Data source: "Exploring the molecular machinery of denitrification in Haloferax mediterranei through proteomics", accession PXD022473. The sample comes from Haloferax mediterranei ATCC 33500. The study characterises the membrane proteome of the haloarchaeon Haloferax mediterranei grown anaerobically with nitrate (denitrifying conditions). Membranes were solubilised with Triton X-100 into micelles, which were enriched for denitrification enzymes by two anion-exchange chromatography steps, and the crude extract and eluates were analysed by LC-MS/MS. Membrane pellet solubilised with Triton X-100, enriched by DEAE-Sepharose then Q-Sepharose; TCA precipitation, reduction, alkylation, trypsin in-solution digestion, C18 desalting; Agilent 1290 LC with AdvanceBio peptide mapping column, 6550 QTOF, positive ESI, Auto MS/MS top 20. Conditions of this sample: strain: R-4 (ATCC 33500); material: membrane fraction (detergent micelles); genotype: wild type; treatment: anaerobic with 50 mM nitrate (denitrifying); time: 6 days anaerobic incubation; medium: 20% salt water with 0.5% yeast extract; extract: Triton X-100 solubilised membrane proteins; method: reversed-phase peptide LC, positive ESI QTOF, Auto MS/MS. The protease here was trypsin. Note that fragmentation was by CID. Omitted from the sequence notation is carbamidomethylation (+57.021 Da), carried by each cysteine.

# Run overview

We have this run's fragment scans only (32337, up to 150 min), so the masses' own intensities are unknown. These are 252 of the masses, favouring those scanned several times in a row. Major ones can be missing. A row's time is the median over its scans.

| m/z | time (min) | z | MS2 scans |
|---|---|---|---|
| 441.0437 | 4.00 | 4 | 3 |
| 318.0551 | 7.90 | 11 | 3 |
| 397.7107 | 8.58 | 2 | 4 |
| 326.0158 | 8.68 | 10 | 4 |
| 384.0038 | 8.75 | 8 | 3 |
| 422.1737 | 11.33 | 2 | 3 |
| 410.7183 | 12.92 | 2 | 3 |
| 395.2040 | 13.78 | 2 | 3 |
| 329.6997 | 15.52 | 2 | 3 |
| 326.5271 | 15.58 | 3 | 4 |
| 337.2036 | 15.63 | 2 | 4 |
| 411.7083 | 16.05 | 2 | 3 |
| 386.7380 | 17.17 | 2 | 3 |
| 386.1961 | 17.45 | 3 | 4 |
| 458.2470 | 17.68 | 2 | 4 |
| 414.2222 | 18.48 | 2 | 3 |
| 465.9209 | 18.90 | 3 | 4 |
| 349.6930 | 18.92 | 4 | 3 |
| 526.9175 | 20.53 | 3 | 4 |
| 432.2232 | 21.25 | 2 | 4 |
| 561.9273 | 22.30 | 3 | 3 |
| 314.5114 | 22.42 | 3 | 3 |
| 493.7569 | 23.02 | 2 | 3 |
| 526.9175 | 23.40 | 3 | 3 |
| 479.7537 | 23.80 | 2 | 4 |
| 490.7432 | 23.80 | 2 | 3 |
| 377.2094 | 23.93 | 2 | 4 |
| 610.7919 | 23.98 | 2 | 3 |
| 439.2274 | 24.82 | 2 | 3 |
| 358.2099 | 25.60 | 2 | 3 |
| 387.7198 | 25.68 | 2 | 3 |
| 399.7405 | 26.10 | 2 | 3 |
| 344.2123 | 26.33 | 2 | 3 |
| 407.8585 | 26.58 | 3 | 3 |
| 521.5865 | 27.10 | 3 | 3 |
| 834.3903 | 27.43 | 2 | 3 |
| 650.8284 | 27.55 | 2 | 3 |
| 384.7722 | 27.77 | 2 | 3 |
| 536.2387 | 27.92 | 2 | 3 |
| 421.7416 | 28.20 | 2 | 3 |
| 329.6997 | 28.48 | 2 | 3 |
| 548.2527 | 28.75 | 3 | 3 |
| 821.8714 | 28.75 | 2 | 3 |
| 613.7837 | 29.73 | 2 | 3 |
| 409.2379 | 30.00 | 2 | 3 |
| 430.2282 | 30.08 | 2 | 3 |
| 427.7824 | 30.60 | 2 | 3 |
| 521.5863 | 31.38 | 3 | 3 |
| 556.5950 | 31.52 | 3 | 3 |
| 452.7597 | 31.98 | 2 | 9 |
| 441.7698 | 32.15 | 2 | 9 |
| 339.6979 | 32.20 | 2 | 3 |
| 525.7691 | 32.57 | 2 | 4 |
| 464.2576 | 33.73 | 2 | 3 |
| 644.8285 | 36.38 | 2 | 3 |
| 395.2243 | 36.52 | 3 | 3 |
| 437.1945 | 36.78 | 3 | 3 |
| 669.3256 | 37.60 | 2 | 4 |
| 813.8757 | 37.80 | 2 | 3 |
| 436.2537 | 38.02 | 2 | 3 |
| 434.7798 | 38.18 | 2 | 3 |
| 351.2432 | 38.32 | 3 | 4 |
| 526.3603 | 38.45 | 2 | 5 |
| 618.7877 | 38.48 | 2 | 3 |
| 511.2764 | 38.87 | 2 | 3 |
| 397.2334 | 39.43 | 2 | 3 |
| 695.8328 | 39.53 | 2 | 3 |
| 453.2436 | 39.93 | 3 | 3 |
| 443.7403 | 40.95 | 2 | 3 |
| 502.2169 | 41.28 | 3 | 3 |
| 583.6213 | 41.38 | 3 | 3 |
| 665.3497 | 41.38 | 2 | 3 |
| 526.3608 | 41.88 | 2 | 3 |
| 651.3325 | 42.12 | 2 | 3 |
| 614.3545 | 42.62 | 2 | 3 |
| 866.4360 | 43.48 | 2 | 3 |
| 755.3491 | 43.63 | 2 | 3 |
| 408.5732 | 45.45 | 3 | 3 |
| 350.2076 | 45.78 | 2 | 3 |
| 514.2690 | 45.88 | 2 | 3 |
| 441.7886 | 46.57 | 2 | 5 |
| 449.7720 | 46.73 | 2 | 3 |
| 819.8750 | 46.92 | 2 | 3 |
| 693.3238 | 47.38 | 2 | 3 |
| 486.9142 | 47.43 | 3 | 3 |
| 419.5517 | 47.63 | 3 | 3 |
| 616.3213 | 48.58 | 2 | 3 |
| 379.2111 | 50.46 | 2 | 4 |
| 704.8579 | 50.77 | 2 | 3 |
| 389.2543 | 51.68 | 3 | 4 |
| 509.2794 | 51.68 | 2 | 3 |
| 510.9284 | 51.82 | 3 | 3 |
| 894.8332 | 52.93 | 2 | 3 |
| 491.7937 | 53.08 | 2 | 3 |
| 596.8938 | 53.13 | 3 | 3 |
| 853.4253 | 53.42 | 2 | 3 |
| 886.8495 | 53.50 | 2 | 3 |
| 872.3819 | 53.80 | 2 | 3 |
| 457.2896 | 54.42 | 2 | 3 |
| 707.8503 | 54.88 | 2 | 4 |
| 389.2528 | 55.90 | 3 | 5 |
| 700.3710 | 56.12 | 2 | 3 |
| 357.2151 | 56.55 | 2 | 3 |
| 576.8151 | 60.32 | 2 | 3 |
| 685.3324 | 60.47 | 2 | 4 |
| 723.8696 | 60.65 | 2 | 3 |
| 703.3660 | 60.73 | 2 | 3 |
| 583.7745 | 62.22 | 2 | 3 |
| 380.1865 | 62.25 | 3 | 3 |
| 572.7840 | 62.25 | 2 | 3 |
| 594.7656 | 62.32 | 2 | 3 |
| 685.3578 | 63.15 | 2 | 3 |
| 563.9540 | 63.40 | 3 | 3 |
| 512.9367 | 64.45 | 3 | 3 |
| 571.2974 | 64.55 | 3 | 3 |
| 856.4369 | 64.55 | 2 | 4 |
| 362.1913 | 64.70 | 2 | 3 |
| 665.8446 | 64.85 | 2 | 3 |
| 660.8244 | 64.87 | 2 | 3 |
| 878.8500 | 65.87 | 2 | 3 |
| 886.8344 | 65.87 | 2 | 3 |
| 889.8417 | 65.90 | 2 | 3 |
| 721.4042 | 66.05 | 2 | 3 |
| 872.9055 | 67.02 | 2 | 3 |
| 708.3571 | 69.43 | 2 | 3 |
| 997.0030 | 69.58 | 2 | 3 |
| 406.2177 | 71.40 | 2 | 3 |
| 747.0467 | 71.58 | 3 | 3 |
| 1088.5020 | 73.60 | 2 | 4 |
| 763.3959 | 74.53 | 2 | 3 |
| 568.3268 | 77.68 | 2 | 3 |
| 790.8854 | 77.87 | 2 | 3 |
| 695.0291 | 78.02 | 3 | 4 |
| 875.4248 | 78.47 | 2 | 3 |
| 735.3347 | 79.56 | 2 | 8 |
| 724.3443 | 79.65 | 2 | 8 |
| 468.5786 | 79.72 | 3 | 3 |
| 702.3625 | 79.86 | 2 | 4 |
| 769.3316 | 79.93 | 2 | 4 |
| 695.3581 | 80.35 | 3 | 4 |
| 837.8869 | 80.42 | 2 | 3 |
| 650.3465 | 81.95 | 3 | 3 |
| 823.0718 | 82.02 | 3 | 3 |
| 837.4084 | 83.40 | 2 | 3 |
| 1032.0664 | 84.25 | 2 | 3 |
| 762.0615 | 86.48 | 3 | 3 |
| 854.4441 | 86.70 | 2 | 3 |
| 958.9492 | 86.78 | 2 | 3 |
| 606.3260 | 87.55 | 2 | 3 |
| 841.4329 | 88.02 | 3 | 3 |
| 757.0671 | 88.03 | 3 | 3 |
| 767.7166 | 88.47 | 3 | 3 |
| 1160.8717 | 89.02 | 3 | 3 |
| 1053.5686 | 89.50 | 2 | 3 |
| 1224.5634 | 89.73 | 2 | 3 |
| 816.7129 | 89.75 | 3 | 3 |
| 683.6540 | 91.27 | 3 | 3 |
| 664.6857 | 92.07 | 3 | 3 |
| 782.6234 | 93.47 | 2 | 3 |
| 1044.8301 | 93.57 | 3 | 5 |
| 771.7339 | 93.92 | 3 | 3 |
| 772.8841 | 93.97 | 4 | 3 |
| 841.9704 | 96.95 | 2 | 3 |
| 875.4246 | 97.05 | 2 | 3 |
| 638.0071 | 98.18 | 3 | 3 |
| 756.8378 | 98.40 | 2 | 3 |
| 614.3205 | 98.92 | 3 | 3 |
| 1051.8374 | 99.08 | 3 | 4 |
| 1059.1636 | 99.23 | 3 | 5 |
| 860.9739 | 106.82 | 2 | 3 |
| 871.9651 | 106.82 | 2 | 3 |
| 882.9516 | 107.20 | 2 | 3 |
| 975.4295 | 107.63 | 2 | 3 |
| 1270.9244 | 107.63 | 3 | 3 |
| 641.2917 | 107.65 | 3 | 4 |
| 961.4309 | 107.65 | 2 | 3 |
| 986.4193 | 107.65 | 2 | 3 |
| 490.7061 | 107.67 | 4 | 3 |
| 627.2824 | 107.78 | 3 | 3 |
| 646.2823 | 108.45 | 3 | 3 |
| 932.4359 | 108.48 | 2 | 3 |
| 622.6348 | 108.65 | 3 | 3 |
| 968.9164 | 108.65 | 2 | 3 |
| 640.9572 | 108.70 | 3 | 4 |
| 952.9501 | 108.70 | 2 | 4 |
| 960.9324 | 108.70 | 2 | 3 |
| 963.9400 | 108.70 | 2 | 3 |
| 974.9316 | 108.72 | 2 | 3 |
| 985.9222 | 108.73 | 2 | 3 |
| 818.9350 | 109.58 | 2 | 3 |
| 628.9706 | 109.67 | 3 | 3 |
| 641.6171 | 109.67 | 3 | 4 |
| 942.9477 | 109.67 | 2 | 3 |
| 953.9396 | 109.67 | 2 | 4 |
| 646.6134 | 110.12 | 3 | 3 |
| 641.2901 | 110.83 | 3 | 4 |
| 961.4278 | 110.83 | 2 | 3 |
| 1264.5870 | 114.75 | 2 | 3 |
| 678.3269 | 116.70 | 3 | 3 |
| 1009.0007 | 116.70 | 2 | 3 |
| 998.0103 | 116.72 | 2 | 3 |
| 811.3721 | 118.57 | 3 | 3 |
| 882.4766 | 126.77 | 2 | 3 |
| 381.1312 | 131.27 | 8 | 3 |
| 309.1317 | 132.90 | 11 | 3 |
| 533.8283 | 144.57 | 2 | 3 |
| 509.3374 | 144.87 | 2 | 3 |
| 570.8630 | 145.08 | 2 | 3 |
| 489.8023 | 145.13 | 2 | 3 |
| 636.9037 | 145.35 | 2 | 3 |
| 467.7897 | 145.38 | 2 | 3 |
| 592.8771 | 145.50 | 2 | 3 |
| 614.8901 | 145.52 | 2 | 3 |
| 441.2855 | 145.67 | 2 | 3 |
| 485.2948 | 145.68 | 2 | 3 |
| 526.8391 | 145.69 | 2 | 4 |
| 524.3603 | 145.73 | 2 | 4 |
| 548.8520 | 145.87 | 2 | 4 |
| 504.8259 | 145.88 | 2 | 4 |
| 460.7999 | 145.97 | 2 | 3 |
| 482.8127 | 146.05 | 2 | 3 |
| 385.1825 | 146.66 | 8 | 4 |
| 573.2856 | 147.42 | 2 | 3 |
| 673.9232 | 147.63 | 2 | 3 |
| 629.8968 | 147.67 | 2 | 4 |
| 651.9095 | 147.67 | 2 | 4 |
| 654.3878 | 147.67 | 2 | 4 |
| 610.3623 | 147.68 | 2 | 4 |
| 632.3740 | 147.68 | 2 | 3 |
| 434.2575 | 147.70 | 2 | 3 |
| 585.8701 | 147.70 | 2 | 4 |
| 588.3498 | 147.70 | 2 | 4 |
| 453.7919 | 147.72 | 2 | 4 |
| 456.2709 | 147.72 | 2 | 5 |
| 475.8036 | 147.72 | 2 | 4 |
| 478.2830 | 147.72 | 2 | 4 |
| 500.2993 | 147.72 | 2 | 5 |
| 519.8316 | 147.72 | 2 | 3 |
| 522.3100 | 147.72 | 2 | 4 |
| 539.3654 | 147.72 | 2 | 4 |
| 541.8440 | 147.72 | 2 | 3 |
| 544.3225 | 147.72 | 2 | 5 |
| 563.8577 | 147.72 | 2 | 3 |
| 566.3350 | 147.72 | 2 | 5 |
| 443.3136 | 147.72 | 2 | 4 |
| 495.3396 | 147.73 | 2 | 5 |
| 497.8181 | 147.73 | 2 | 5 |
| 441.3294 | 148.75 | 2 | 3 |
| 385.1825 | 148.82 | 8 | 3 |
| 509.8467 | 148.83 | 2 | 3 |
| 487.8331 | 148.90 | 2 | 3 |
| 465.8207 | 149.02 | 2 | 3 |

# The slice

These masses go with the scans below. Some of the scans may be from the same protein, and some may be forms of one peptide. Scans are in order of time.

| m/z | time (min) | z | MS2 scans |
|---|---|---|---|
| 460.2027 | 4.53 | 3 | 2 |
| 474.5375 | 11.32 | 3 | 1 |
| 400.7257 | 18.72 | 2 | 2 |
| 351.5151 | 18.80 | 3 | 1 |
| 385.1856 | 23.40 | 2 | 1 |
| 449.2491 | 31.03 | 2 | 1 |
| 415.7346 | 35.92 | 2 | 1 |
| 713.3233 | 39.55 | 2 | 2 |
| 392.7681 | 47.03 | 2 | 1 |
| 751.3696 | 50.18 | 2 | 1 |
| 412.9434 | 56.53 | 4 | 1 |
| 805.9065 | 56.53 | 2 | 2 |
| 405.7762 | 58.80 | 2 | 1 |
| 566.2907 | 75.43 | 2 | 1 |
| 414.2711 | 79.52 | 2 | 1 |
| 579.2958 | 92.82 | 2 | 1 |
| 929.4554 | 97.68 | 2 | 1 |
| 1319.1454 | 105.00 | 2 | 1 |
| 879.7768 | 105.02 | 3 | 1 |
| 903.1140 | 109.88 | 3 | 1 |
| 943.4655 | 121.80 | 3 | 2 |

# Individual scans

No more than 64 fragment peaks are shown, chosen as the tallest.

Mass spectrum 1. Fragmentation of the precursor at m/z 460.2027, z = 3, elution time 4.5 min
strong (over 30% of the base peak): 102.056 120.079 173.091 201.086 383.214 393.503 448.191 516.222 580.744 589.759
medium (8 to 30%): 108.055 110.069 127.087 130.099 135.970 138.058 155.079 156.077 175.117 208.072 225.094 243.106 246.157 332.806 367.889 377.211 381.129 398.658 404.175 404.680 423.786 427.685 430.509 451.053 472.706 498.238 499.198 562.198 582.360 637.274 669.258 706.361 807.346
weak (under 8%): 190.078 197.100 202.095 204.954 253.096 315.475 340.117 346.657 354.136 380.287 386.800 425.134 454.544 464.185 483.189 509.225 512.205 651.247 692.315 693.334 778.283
Proposed peptide: AEFSHDGHDHAR (prob. 0.99)
Protein: A-type ATP synthase subunit I (atpI, I3R1C6)
Peak labels:
102.06	immonium E
110.07	immonium H
120.08	immonium F
173.09	a2
175.12	y1
201.09	b2
246.16	y2
383.21	y3
393.50	y10+++
404.18	y7++
472.71	y8++
498.24	y4
516.22	y9++
580.74	y10-H2O++
589.76	y10++
669.26	b6-H2O
692.32	y6
807.35	y7

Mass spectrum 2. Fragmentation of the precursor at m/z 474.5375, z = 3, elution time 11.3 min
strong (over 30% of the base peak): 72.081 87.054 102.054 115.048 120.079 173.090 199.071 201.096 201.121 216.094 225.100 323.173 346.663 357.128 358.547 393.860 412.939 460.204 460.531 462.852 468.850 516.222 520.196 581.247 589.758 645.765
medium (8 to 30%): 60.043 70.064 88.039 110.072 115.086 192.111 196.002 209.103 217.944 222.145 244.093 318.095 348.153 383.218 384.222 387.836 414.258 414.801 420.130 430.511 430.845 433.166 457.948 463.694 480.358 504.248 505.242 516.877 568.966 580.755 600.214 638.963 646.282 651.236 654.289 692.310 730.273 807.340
Relative to scan 1, this peptide measures about 43.00 Da heavier. Recurring here: that scan's y3, y6, y7, y9++ and y10++. Moved by the same mass: scan 1's b2 to 244.09.
Proposed peptide: [+43.0058]-AEFSHDGHDHAR (prob. 0.85); alternatively something unlisted (prob. 0.15)
Protein: A-type ATP synthase subunit I (atpI, I3R1C6)
Peak labels:
87.05	a1
88.04	immonium D
102.05	immonium E
110.07	immonium H
120.08	immonium F
192.11	y3++
216.09	a2
244.09	b2
346.66	y6++
383.22	y3
463.69	y8-H2O++
516.22	y9++
520.20	b9++
580.76	y10-H2O++
581.25	y10-NH3++
589.76	y10++
645.77	y11-NH3++
654.29	y11++
692.31	y6
730.27	b6
807.34	y7

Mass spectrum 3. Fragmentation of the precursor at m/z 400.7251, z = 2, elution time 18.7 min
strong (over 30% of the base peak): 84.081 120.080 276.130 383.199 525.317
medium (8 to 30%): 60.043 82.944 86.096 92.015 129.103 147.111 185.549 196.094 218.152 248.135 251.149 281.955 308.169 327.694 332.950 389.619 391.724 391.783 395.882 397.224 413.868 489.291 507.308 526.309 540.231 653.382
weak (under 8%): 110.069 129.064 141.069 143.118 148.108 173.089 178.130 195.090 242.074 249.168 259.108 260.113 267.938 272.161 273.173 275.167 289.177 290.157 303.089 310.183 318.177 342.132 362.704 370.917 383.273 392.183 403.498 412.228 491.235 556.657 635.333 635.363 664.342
Proposed peptide: FQLHGAK (prob. 0.99)
Protein: A-type ATP synthase subunit I (atpI, I3R1C6)
Peak labels:
84.08	immonium K-NH3
86.10	immonium L/I
110.07	immonium H
120.08	immonium F
129.10	y1-H2O
147.11	y1
218.15	y2
248.14	a2
259.11	b2-NH3
275.17	y3
276.13	b2
308.17	internal-LHG
391.72	parent-H2O++
412.23	y4
525.32	y5
653.38	y6

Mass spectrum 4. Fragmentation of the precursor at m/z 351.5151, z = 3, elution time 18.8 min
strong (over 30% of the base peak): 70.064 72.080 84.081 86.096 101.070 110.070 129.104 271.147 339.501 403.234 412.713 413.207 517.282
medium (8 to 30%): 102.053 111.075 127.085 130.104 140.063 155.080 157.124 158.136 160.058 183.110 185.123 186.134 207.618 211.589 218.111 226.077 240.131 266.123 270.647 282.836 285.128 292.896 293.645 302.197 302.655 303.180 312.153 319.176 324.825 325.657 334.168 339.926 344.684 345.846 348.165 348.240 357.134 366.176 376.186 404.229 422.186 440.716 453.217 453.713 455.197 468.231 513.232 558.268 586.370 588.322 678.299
Proposed peptide: unidentified

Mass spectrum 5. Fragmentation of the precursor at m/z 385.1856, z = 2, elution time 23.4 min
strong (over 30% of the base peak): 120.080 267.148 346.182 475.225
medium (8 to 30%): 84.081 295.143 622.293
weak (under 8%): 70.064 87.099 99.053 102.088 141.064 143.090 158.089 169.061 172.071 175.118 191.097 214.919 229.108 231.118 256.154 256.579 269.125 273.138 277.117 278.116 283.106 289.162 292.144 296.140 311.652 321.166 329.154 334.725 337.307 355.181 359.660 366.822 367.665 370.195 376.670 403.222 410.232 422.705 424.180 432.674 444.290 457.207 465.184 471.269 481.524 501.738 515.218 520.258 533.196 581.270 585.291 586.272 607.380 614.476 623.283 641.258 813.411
Proposed peptide: FFEGGGR (prob. 0.99)
Protein: A-type ATP synthase subunit I (atpI, I3R1C6)
Peak labels:
120.08	immonium F
172.07	internal-GGG
175.12	y1
229.11	y5-H2O++
267.15	a2
277.12	internal-FE
289.16	y3
295.14	b2
311.65	y6++
329.15	y4-NH3
346.18	y4
376.67	parent-NH3++
475.23	y5
622.29	y6

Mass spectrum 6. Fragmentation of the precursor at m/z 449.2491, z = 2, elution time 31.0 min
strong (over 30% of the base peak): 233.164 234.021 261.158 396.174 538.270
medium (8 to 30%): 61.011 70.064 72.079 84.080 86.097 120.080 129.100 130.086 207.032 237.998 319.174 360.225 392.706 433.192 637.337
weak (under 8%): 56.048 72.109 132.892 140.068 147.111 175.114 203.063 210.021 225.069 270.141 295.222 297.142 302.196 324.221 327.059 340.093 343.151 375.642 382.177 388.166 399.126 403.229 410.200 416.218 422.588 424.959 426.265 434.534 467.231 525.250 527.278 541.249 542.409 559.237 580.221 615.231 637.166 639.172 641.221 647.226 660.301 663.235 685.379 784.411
Proposed peptide: LFVPEHR (prob. 0.75); alternatively something unlisted (prob. 0.25)
Protein: DUF7982 domain-containing protein (HFX_2228, I3R6Q7), if the peptide is right
Peak labels:
70.06	immonium P
72.08	immonium V
86.10	immonium L/I
120.08	immonium F
233.16	a2
261.16	b2
319.17	y5++
360.23	b3
392.71	y6++
538.27	y4
637.34	y5
784.41	y6

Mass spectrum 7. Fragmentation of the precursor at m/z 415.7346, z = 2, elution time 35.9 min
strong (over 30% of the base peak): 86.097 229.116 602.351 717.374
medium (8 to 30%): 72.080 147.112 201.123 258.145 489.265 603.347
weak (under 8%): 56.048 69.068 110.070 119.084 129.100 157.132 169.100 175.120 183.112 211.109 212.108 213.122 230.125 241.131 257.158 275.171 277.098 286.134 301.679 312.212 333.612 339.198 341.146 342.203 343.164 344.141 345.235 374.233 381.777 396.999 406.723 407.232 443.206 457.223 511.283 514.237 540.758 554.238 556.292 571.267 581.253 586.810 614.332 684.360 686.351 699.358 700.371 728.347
Proposed peptide: LDIDVQK (prob. 0.99)
Protein: A-type ATP synthase subunit I (atpI, I3R1C6)
Peak labels:
72.08	immonium V
86.10	immonium L/I
147.11	y1
201.12	a2
211.11	b2-H2O
229.12	b2
257.16	y2-H2O
258.15	y2-NH3
275.17	y2
301.68	y5++
342.20	b3
344.14	internal-DID
374.23	y3
406.72	parent-H2O++
457.22	b4
489.27	y4
556.29	b5
602.35	y5
684.36	b6
699.36	y6-H2O
717.37	y6

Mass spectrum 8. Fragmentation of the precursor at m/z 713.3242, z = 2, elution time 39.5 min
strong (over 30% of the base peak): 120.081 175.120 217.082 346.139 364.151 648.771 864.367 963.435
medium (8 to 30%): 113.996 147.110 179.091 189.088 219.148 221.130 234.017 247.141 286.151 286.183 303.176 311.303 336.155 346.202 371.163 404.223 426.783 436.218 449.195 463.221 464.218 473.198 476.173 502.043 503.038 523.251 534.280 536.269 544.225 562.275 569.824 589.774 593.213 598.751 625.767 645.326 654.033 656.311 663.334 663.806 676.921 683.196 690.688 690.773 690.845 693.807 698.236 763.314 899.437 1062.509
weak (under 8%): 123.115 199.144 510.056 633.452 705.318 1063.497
Proposed peptide: DTFVVTDDETQR (prob. 0.90)
Protein: DUF7982 domain-containing protein (HFX_2228, I3R6Q7)
Peak labels:
120.08	immonium F
175.12	y1
189.09	a2
199.14	internal-VV
217.08	b2
286.15	y2-NH3
303.18	y2
336.16	a3
346.14	b3-H2O
364.15	b3
404.22	y3
463.22	b4
523.25	y9-NH3++
645.33	b6-H2O
663.33	b6
763.31	y6
864.37	y7
963.44	y8
1062.51	y9

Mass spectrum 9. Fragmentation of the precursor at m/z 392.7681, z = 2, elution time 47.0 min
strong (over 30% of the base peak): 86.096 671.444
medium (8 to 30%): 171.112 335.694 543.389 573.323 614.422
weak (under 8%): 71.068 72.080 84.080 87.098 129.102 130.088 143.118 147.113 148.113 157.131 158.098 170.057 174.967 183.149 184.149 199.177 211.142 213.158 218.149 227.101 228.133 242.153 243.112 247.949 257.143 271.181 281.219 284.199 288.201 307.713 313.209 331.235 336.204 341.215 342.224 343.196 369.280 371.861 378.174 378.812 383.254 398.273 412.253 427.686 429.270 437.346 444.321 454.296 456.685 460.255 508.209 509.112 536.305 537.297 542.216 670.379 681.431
Proposed peptide: LGAVLIAK (prob. 0.99)
Protein: A-type ATP synthase subunit I (atpI, I3R1C6)
Peak labels:
72.08	immonium V
84.08	immonium K-NH3
86.10	immonium L/I
129.10	y1-H2O
130.09	y1-NH3
143.12	a2
147.11	y1
171.11	b2
213.16	internal-VL
218.15	y2
228.13	internal-GAV
242.15	b3
284.20	internal-AVL
307.71	y6++
331.24	y3
341.22	b4
444.32	y4
454.30	b5
543.39	y5
614.42	y6
671.44	y7

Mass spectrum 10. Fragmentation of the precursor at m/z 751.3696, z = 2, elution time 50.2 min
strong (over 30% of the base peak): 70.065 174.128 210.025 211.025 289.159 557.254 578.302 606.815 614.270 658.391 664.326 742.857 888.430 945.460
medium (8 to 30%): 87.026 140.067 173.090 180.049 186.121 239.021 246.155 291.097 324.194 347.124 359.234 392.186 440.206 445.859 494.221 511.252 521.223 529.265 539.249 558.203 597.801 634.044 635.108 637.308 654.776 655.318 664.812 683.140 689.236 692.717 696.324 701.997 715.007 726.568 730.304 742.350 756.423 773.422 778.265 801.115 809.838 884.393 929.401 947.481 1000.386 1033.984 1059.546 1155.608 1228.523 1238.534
Proposed peptide: SSDGPLGDDPTTLAR (prob. 0.90)
Protein: DUF7982 domain-containing protein (HFX_2228, I3R6Q7)
Peak labels:
70.07	immonium P
246.16	y2
347.12	b4
359.23	y3
539.25	b6-H2O
557.25	b6
578.30	y11++
597.80	y12-H2O++
606.82	y12++
614.27	b7
655.32	y13-H2O++
658.39	y6
664.33	y13++
742.35	parent-H2O++
742.86	parent-NH3++
773.42	y7
888.43	y8
945.46	y9
1155.61	y11
1238.53	b13-H2O

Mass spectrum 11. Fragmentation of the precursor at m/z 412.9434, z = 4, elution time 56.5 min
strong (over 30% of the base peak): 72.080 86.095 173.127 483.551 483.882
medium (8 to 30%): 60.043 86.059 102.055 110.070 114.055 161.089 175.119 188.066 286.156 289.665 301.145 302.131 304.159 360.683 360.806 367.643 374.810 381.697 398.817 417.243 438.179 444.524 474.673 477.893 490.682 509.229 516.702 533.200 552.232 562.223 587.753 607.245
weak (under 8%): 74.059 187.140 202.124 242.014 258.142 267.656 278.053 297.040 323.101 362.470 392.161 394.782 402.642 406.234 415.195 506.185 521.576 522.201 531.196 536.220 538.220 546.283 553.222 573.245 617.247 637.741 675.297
Proposed peptide: SIVGEHVDVEELER and a calcium ion in place of two protons (+37.947 Da), position not fixed by the fragments (prob. 0.90)
Protein: A-type ATP synthase subunit I (atpI, I3R1C6)
Peak labels:
60.04	a1
72.08	immonium V
86.10	immonium L/I
102.06	immonium E
110.07	immonium H
173.13	a2
175.12	y1
304.16	y2
417.24	y3
438.18	b8++
483.55	y12+++
506.19	b5-H2O
546.28	y4
552.23	b10++

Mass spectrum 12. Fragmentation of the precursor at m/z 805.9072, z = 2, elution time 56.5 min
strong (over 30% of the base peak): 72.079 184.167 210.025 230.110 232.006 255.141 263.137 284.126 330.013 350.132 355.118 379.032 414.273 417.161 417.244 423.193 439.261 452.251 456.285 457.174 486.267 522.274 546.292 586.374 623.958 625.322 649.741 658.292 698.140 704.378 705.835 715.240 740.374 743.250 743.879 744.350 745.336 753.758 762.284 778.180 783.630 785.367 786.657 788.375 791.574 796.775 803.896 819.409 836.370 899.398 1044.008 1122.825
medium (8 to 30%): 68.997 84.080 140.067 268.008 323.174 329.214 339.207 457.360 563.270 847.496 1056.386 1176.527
Proposed peptide: SIVGEHVDVEELER (prob. 0.90)
Protein: A-type ATP synthase subunit I (atpI, I3R1C6)
Peak labels:
72.08	immonium V
339.21	b4-H2O
417.24	y3
546.29	y4
563.27	y9++
658.29	y5-NH3
704.38	b7-H2O
705.84	y12++
819.41	b8-H2O

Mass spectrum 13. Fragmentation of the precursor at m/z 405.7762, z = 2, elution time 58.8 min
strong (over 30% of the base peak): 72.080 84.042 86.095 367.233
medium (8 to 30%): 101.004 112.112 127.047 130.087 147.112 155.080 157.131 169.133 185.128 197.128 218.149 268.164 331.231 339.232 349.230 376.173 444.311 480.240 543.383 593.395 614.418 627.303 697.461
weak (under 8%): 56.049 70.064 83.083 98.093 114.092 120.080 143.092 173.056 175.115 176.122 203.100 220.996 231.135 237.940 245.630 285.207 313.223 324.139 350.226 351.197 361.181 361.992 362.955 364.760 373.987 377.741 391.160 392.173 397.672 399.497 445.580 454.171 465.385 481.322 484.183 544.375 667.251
Proposed peptide: none found

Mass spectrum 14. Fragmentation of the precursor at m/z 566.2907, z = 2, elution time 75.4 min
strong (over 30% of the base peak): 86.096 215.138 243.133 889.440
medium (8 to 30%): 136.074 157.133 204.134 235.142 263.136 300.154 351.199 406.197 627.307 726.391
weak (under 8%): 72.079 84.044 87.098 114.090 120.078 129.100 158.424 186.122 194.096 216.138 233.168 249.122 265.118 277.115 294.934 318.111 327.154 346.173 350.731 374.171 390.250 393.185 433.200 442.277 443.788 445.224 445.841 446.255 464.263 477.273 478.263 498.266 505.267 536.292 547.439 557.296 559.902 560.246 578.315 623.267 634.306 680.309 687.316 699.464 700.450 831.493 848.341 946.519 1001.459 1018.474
Proposed peptide: LEYVEFFGK (prob. 0.99)
Protein: A-type ATP synthase subunit I (atpI, I3R1C6)
Peak labels:
72.08	immonium V
84.04	immonium E-H2O
86.10	immonium L/I
120.08	immonium F
136.07	immonium Y
186.12	y2-H2O
204.13	y2
215.14	a2
235.14	internal-YV-CO
243.13	b2
249.12	internal-EF-CO
263.14	internal-YV
277.12	internal-EF
351.20	y3
406.20	b3
445.22	y7++
498.27	y4
505.27	b4
627.31	y5
634.31	b5
726.39	y6
889.44	y7
1001.46	y8-NH3
1018.47	y8

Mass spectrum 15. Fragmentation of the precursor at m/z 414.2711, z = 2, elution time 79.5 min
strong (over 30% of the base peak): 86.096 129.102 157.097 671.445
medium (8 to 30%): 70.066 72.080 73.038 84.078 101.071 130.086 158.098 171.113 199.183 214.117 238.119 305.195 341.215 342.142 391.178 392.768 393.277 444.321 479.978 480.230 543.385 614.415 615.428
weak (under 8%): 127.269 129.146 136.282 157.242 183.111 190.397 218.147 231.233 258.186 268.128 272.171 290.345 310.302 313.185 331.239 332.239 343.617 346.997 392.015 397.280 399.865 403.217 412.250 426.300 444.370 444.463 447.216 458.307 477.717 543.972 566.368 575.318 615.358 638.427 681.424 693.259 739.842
Relative to scan 9, this peptide measures about 43.01 Da heavier. Shared peaks include scan 9's y2, y3, y4, y5, y6 and y7. Shifted by that mass: scan 9's b2 to 214.12.
Proposed peptide: [+43.0058]-LGAVLIAK (prob. 0.85); alternatively something unlisted (prob. 0.15)
Protein: A-type ATP synthase subunit I (atpI, I3R1C6)
Peak labels:
72.08	immonium V
86.10	immonium L/I
129.10	a1
130.09	y1-NH3
157.10	b1
158.10	b1 13C
171.11	internal-AV
214.12	b2
218.15	y2
331.24	y3
341.22	internal-GAVL
397.28	internal-AVLI
444.32	y4
543.39	y5
614.42	y6
671.45	y7
681.42	b7

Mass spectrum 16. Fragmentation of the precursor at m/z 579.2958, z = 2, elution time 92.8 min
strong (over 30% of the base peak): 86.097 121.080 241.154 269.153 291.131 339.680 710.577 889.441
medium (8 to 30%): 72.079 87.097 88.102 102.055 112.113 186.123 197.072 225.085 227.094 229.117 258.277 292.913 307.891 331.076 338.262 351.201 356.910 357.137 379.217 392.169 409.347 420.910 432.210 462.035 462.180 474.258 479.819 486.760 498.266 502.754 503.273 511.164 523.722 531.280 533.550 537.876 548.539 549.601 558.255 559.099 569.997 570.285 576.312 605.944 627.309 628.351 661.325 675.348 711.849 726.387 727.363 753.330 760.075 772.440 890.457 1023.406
Compared with scan 14, the neutral mass is about 26.01 Da heavier. Recurring here: that scan's y3, y4, y5, y6 and y7. Shifted by that mass: that scan's b3 to 432.21, b4 to 531.28.
Proposed peptide: [+26.0157]-LEYVEFFGK (prob. 0.85); alternatively something unlisted (prob. 0.15)
Protein: A-type ATP synthase subunit I (atpI, I3R1C6)
Peak labels:
72.08	immonium V
86.10	immonium L/I
102.06	immonium E
112.11	a1
186.12	y2-H2O
241.15	a2
269.15	b2
351.20	y3
432.21	b3
498.27	y4
531.28	b4
570.29	parent-H2O++
627.31	y5
726.39	y6
889.44	y7

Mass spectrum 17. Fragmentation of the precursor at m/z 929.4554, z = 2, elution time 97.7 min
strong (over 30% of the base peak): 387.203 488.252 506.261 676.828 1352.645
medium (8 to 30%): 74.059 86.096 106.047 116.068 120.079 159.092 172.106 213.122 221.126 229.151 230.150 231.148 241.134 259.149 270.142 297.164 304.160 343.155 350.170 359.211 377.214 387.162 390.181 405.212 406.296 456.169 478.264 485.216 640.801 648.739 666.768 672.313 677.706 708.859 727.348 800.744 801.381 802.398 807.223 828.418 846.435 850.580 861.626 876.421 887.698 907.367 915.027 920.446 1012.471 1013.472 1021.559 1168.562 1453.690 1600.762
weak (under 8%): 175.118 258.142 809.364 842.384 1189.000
Proposed peptide: GVTFTPSGVGLFDEFER (prob. 0.99)
Protein: DUF7982 domain-containing protein (HFX_2228, I3R6Q7)
Peak labels:
74.06	immonium T
86.10	immonium L/I
120.08	immonium F
175.12	y1
230.15	a3
258.14	b3
304.16	y2
350.17	internal-TFT
387.20	b4-H2O
405.21	b4
478.26	a5
488.25	b5-H2O
506.26	b5
676.83	y12++
727.35	y13++
828.42	b9-H2O
846.44	b9
920.45	parent-H2O++
1012.47	y8
1168.56	y10
1352.65	y12
1453.69	y13
1600.76	y14

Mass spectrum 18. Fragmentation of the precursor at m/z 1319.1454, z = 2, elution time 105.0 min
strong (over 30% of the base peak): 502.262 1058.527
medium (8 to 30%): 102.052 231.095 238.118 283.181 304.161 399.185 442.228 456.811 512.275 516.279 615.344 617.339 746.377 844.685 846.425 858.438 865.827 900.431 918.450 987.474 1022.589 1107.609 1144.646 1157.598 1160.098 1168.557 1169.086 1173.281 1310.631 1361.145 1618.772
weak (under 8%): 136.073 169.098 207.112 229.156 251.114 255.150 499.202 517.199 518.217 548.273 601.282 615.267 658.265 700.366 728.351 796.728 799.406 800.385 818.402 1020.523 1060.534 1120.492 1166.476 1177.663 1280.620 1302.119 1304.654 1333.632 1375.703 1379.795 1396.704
Proposed peptide: TEAPLSFATTENAFVAEGWIPTER (prob. 0.99)
Protein: A-type ATP synthase subunit I (atpI, I3R1C6)
Peak labels:
169.10	internal-AP
231.10	b2
304.16	y2
399.19	b4
502.26	y4
512.28	b5
516.28	internal-PLSFA
615.34	y5
728.35	b7-H2O
746.38	b7
799.41	b8-H2O
858.44	y7
900.43	b9-H2O
918.45	b9
987.47	y8
1058.53	y9
1157.60	y10
1304.65	y11
1310.63	parent-NH3++
1333.63	b13
1375.70	y12
1618.77	y14

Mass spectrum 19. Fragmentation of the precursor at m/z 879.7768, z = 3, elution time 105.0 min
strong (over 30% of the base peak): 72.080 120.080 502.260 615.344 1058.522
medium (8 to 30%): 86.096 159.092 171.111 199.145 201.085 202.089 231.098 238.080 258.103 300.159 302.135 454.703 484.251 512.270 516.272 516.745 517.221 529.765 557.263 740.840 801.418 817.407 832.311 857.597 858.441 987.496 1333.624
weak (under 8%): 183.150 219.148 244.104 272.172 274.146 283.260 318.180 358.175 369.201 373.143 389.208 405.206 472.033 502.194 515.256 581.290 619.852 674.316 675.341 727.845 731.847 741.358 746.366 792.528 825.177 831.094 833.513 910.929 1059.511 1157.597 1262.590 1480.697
The same neutral mass as scan 18, in a different charge state and at about the same time. Shared peaks include that scan's b7, b13, y4, y5, y7, y8, y9 and y10.
Proposed peptide: TEAPLSFATTENAFVAEGWIPTER (prob. 0.90)
Protein: A-type ATP synthase subunit I (atpI, I3R1C6)
Peak labels:
72.08	immonium V
86.10	immonium L/I
120.08	immonium F
159.09	immonium W
171.11	internal-VA
201.09	internal-EA
231.10	b2
302.14	b3
318.18	internal-AFV
405.21	y3
484.25	y4-H2O
502.26	y4
512.27	b5
529.77	y9++
581.29	b6-H2O
615.34	y5
746.37	b7
801.42	y6
817.41	b8
858.44	y7
910.93	y16++
987.50	y8
1058.52	y9
1157.60	y10
1262.59	b12
1333.62	b13
1480.70	b14

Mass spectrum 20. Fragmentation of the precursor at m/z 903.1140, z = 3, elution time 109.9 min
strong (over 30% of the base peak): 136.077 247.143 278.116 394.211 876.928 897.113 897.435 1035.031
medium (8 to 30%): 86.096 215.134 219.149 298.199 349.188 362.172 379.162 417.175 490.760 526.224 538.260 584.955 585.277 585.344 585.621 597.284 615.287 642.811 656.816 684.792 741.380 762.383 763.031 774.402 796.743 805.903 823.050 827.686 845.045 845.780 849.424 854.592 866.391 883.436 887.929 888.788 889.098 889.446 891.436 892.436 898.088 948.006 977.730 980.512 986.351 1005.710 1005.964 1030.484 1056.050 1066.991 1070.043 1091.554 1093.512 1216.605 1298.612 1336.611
Proposed peptide: YNTFASELK[+43.0058]SIVGEHVDVEELER (prob. 0.40); alternatively something unlisted (prob. 0.60)
Protein: A-type ATP synthase subunit I (atpI, I3R1C6), if the peptide is right
Peak labels:
86.10	immonium L/I
136.08	immonium Y
278.12	b2
379.16	b3
526.22	b4
762.38	y13++
774.40	y6
805.90	y14++
897.11	parent-H2O+++
897.44	parent-NH3+++
948.01	y16++
1056.05	y18++
1091.55	y19++

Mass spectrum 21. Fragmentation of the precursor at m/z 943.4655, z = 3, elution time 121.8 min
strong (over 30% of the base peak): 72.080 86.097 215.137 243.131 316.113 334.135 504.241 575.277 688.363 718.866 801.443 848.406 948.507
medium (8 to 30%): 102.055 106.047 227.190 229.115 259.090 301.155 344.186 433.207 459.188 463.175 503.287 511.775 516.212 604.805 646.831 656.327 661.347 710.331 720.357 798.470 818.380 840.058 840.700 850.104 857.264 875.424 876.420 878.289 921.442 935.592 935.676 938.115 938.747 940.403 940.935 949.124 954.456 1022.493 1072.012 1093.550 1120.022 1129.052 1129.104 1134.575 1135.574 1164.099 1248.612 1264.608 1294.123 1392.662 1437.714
Proposed peptide: LETVESELHDIAVEEGEFLLAAEER (prob. 0.99)
Protein: A-type ATP synthase subunit I (atpI, I3R1C6)
Peak labels:
72.08	immonium V
86.10	immonium L/I
102.06	immonium E
215.14	a2
243.13	b2
259.09	internal-EE
316.11	internal-EEG
344.19	b3
433.21	y3
503.29	internal-EFLL
504.24	y4
575.28	y5
688.36	y6
718.87	b13++
801.44	y7
876.42	b16++
940.94	b17++
948.51	y8
1129.05	y20++
1134.58	y10
1135.57	y10 13C
1248.61	b11-H2O
1392.66	y12

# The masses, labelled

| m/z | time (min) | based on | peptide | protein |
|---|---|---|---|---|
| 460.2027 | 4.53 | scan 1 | AEFSHDGHDHAR | atpI |
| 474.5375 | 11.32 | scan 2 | [+43.0058]-AEFSHDGHDHAR | atpI |
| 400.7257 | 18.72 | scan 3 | FQLHGAK | atpI |
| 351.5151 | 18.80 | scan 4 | no label | - |
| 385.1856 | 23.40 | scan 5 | FFEGGGR | atpI |
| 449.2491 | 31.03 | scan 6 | LFVPEHR (uncertain) | DUF7982 domain-containing protein (I3R6Q7), if the peptide is right |
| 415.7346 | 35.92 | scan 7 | LDIDVQK | atpI |
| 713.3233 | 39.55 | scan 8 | DTFVVTDDETQR | DUF7982 domain-containing protein (I3R6Q7) |
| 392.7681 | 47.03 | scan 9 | LGAVLIAK | atpI |
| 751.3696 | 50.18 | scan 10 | SSDGPLGDDPTTLAR | DUF7982 domain-containing protein (I3R6Q7) |
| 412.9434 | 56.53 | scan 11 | SIVGEHVDVEELER plus a calcium ion in place of two protons (+37.947 Da), site not determined | atpI |
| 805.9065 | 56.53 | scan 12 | SIVGEHVDVEELER | atpI |
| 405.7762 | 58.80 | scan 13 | no label | - |
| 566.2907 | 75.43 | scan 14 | LEYVEFFGK | atpI |
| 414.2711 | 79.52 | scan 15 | [+43.0058]-LGAVLIAK | atpI |
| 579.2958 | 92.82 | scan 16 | [+26.0157]-LEYVEFFGK | atpI |
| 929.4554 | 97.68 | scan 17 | GVTFTPSGVGLFDEFER | DUF7982 domain-containing protein (I3R6Q7) |
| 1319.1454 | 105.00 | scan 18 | TEAPLSFATTENAFVAEGWIPTER | atpI |
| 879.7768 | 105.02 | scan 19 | TEAPLSFATTENAFVAEGWIPTER | atpI |
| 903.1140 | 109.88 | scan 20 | YNTFASELK[+43.0058]SIVGEHVDVEELER (only a guess) | atpI, if the peptide is right |
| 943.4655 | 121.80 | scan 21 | LETVESELHDIAVEEGEFLLAAEER | atpI |

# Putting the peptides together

- Scans 1, 2, 3, 5, 7, 9, 11, 12, 14, 15, 16, 18, 19 and 21: 9 peptides of A-type ATP synthase subunit I (atpI, I3R1C6). These scans cover residues 233-288, 298-323, 504-510, 603-610 and 699-714 of its 729 residues. Scan 20 may belong here too.
- Scans 8, 10 and 17: 3 peptides of DUF7982 domain-containing protein (HFX_2228, I3R6Q7). These scans cover residues 169-212 of its 336 residues. Scan 6 may belong here too.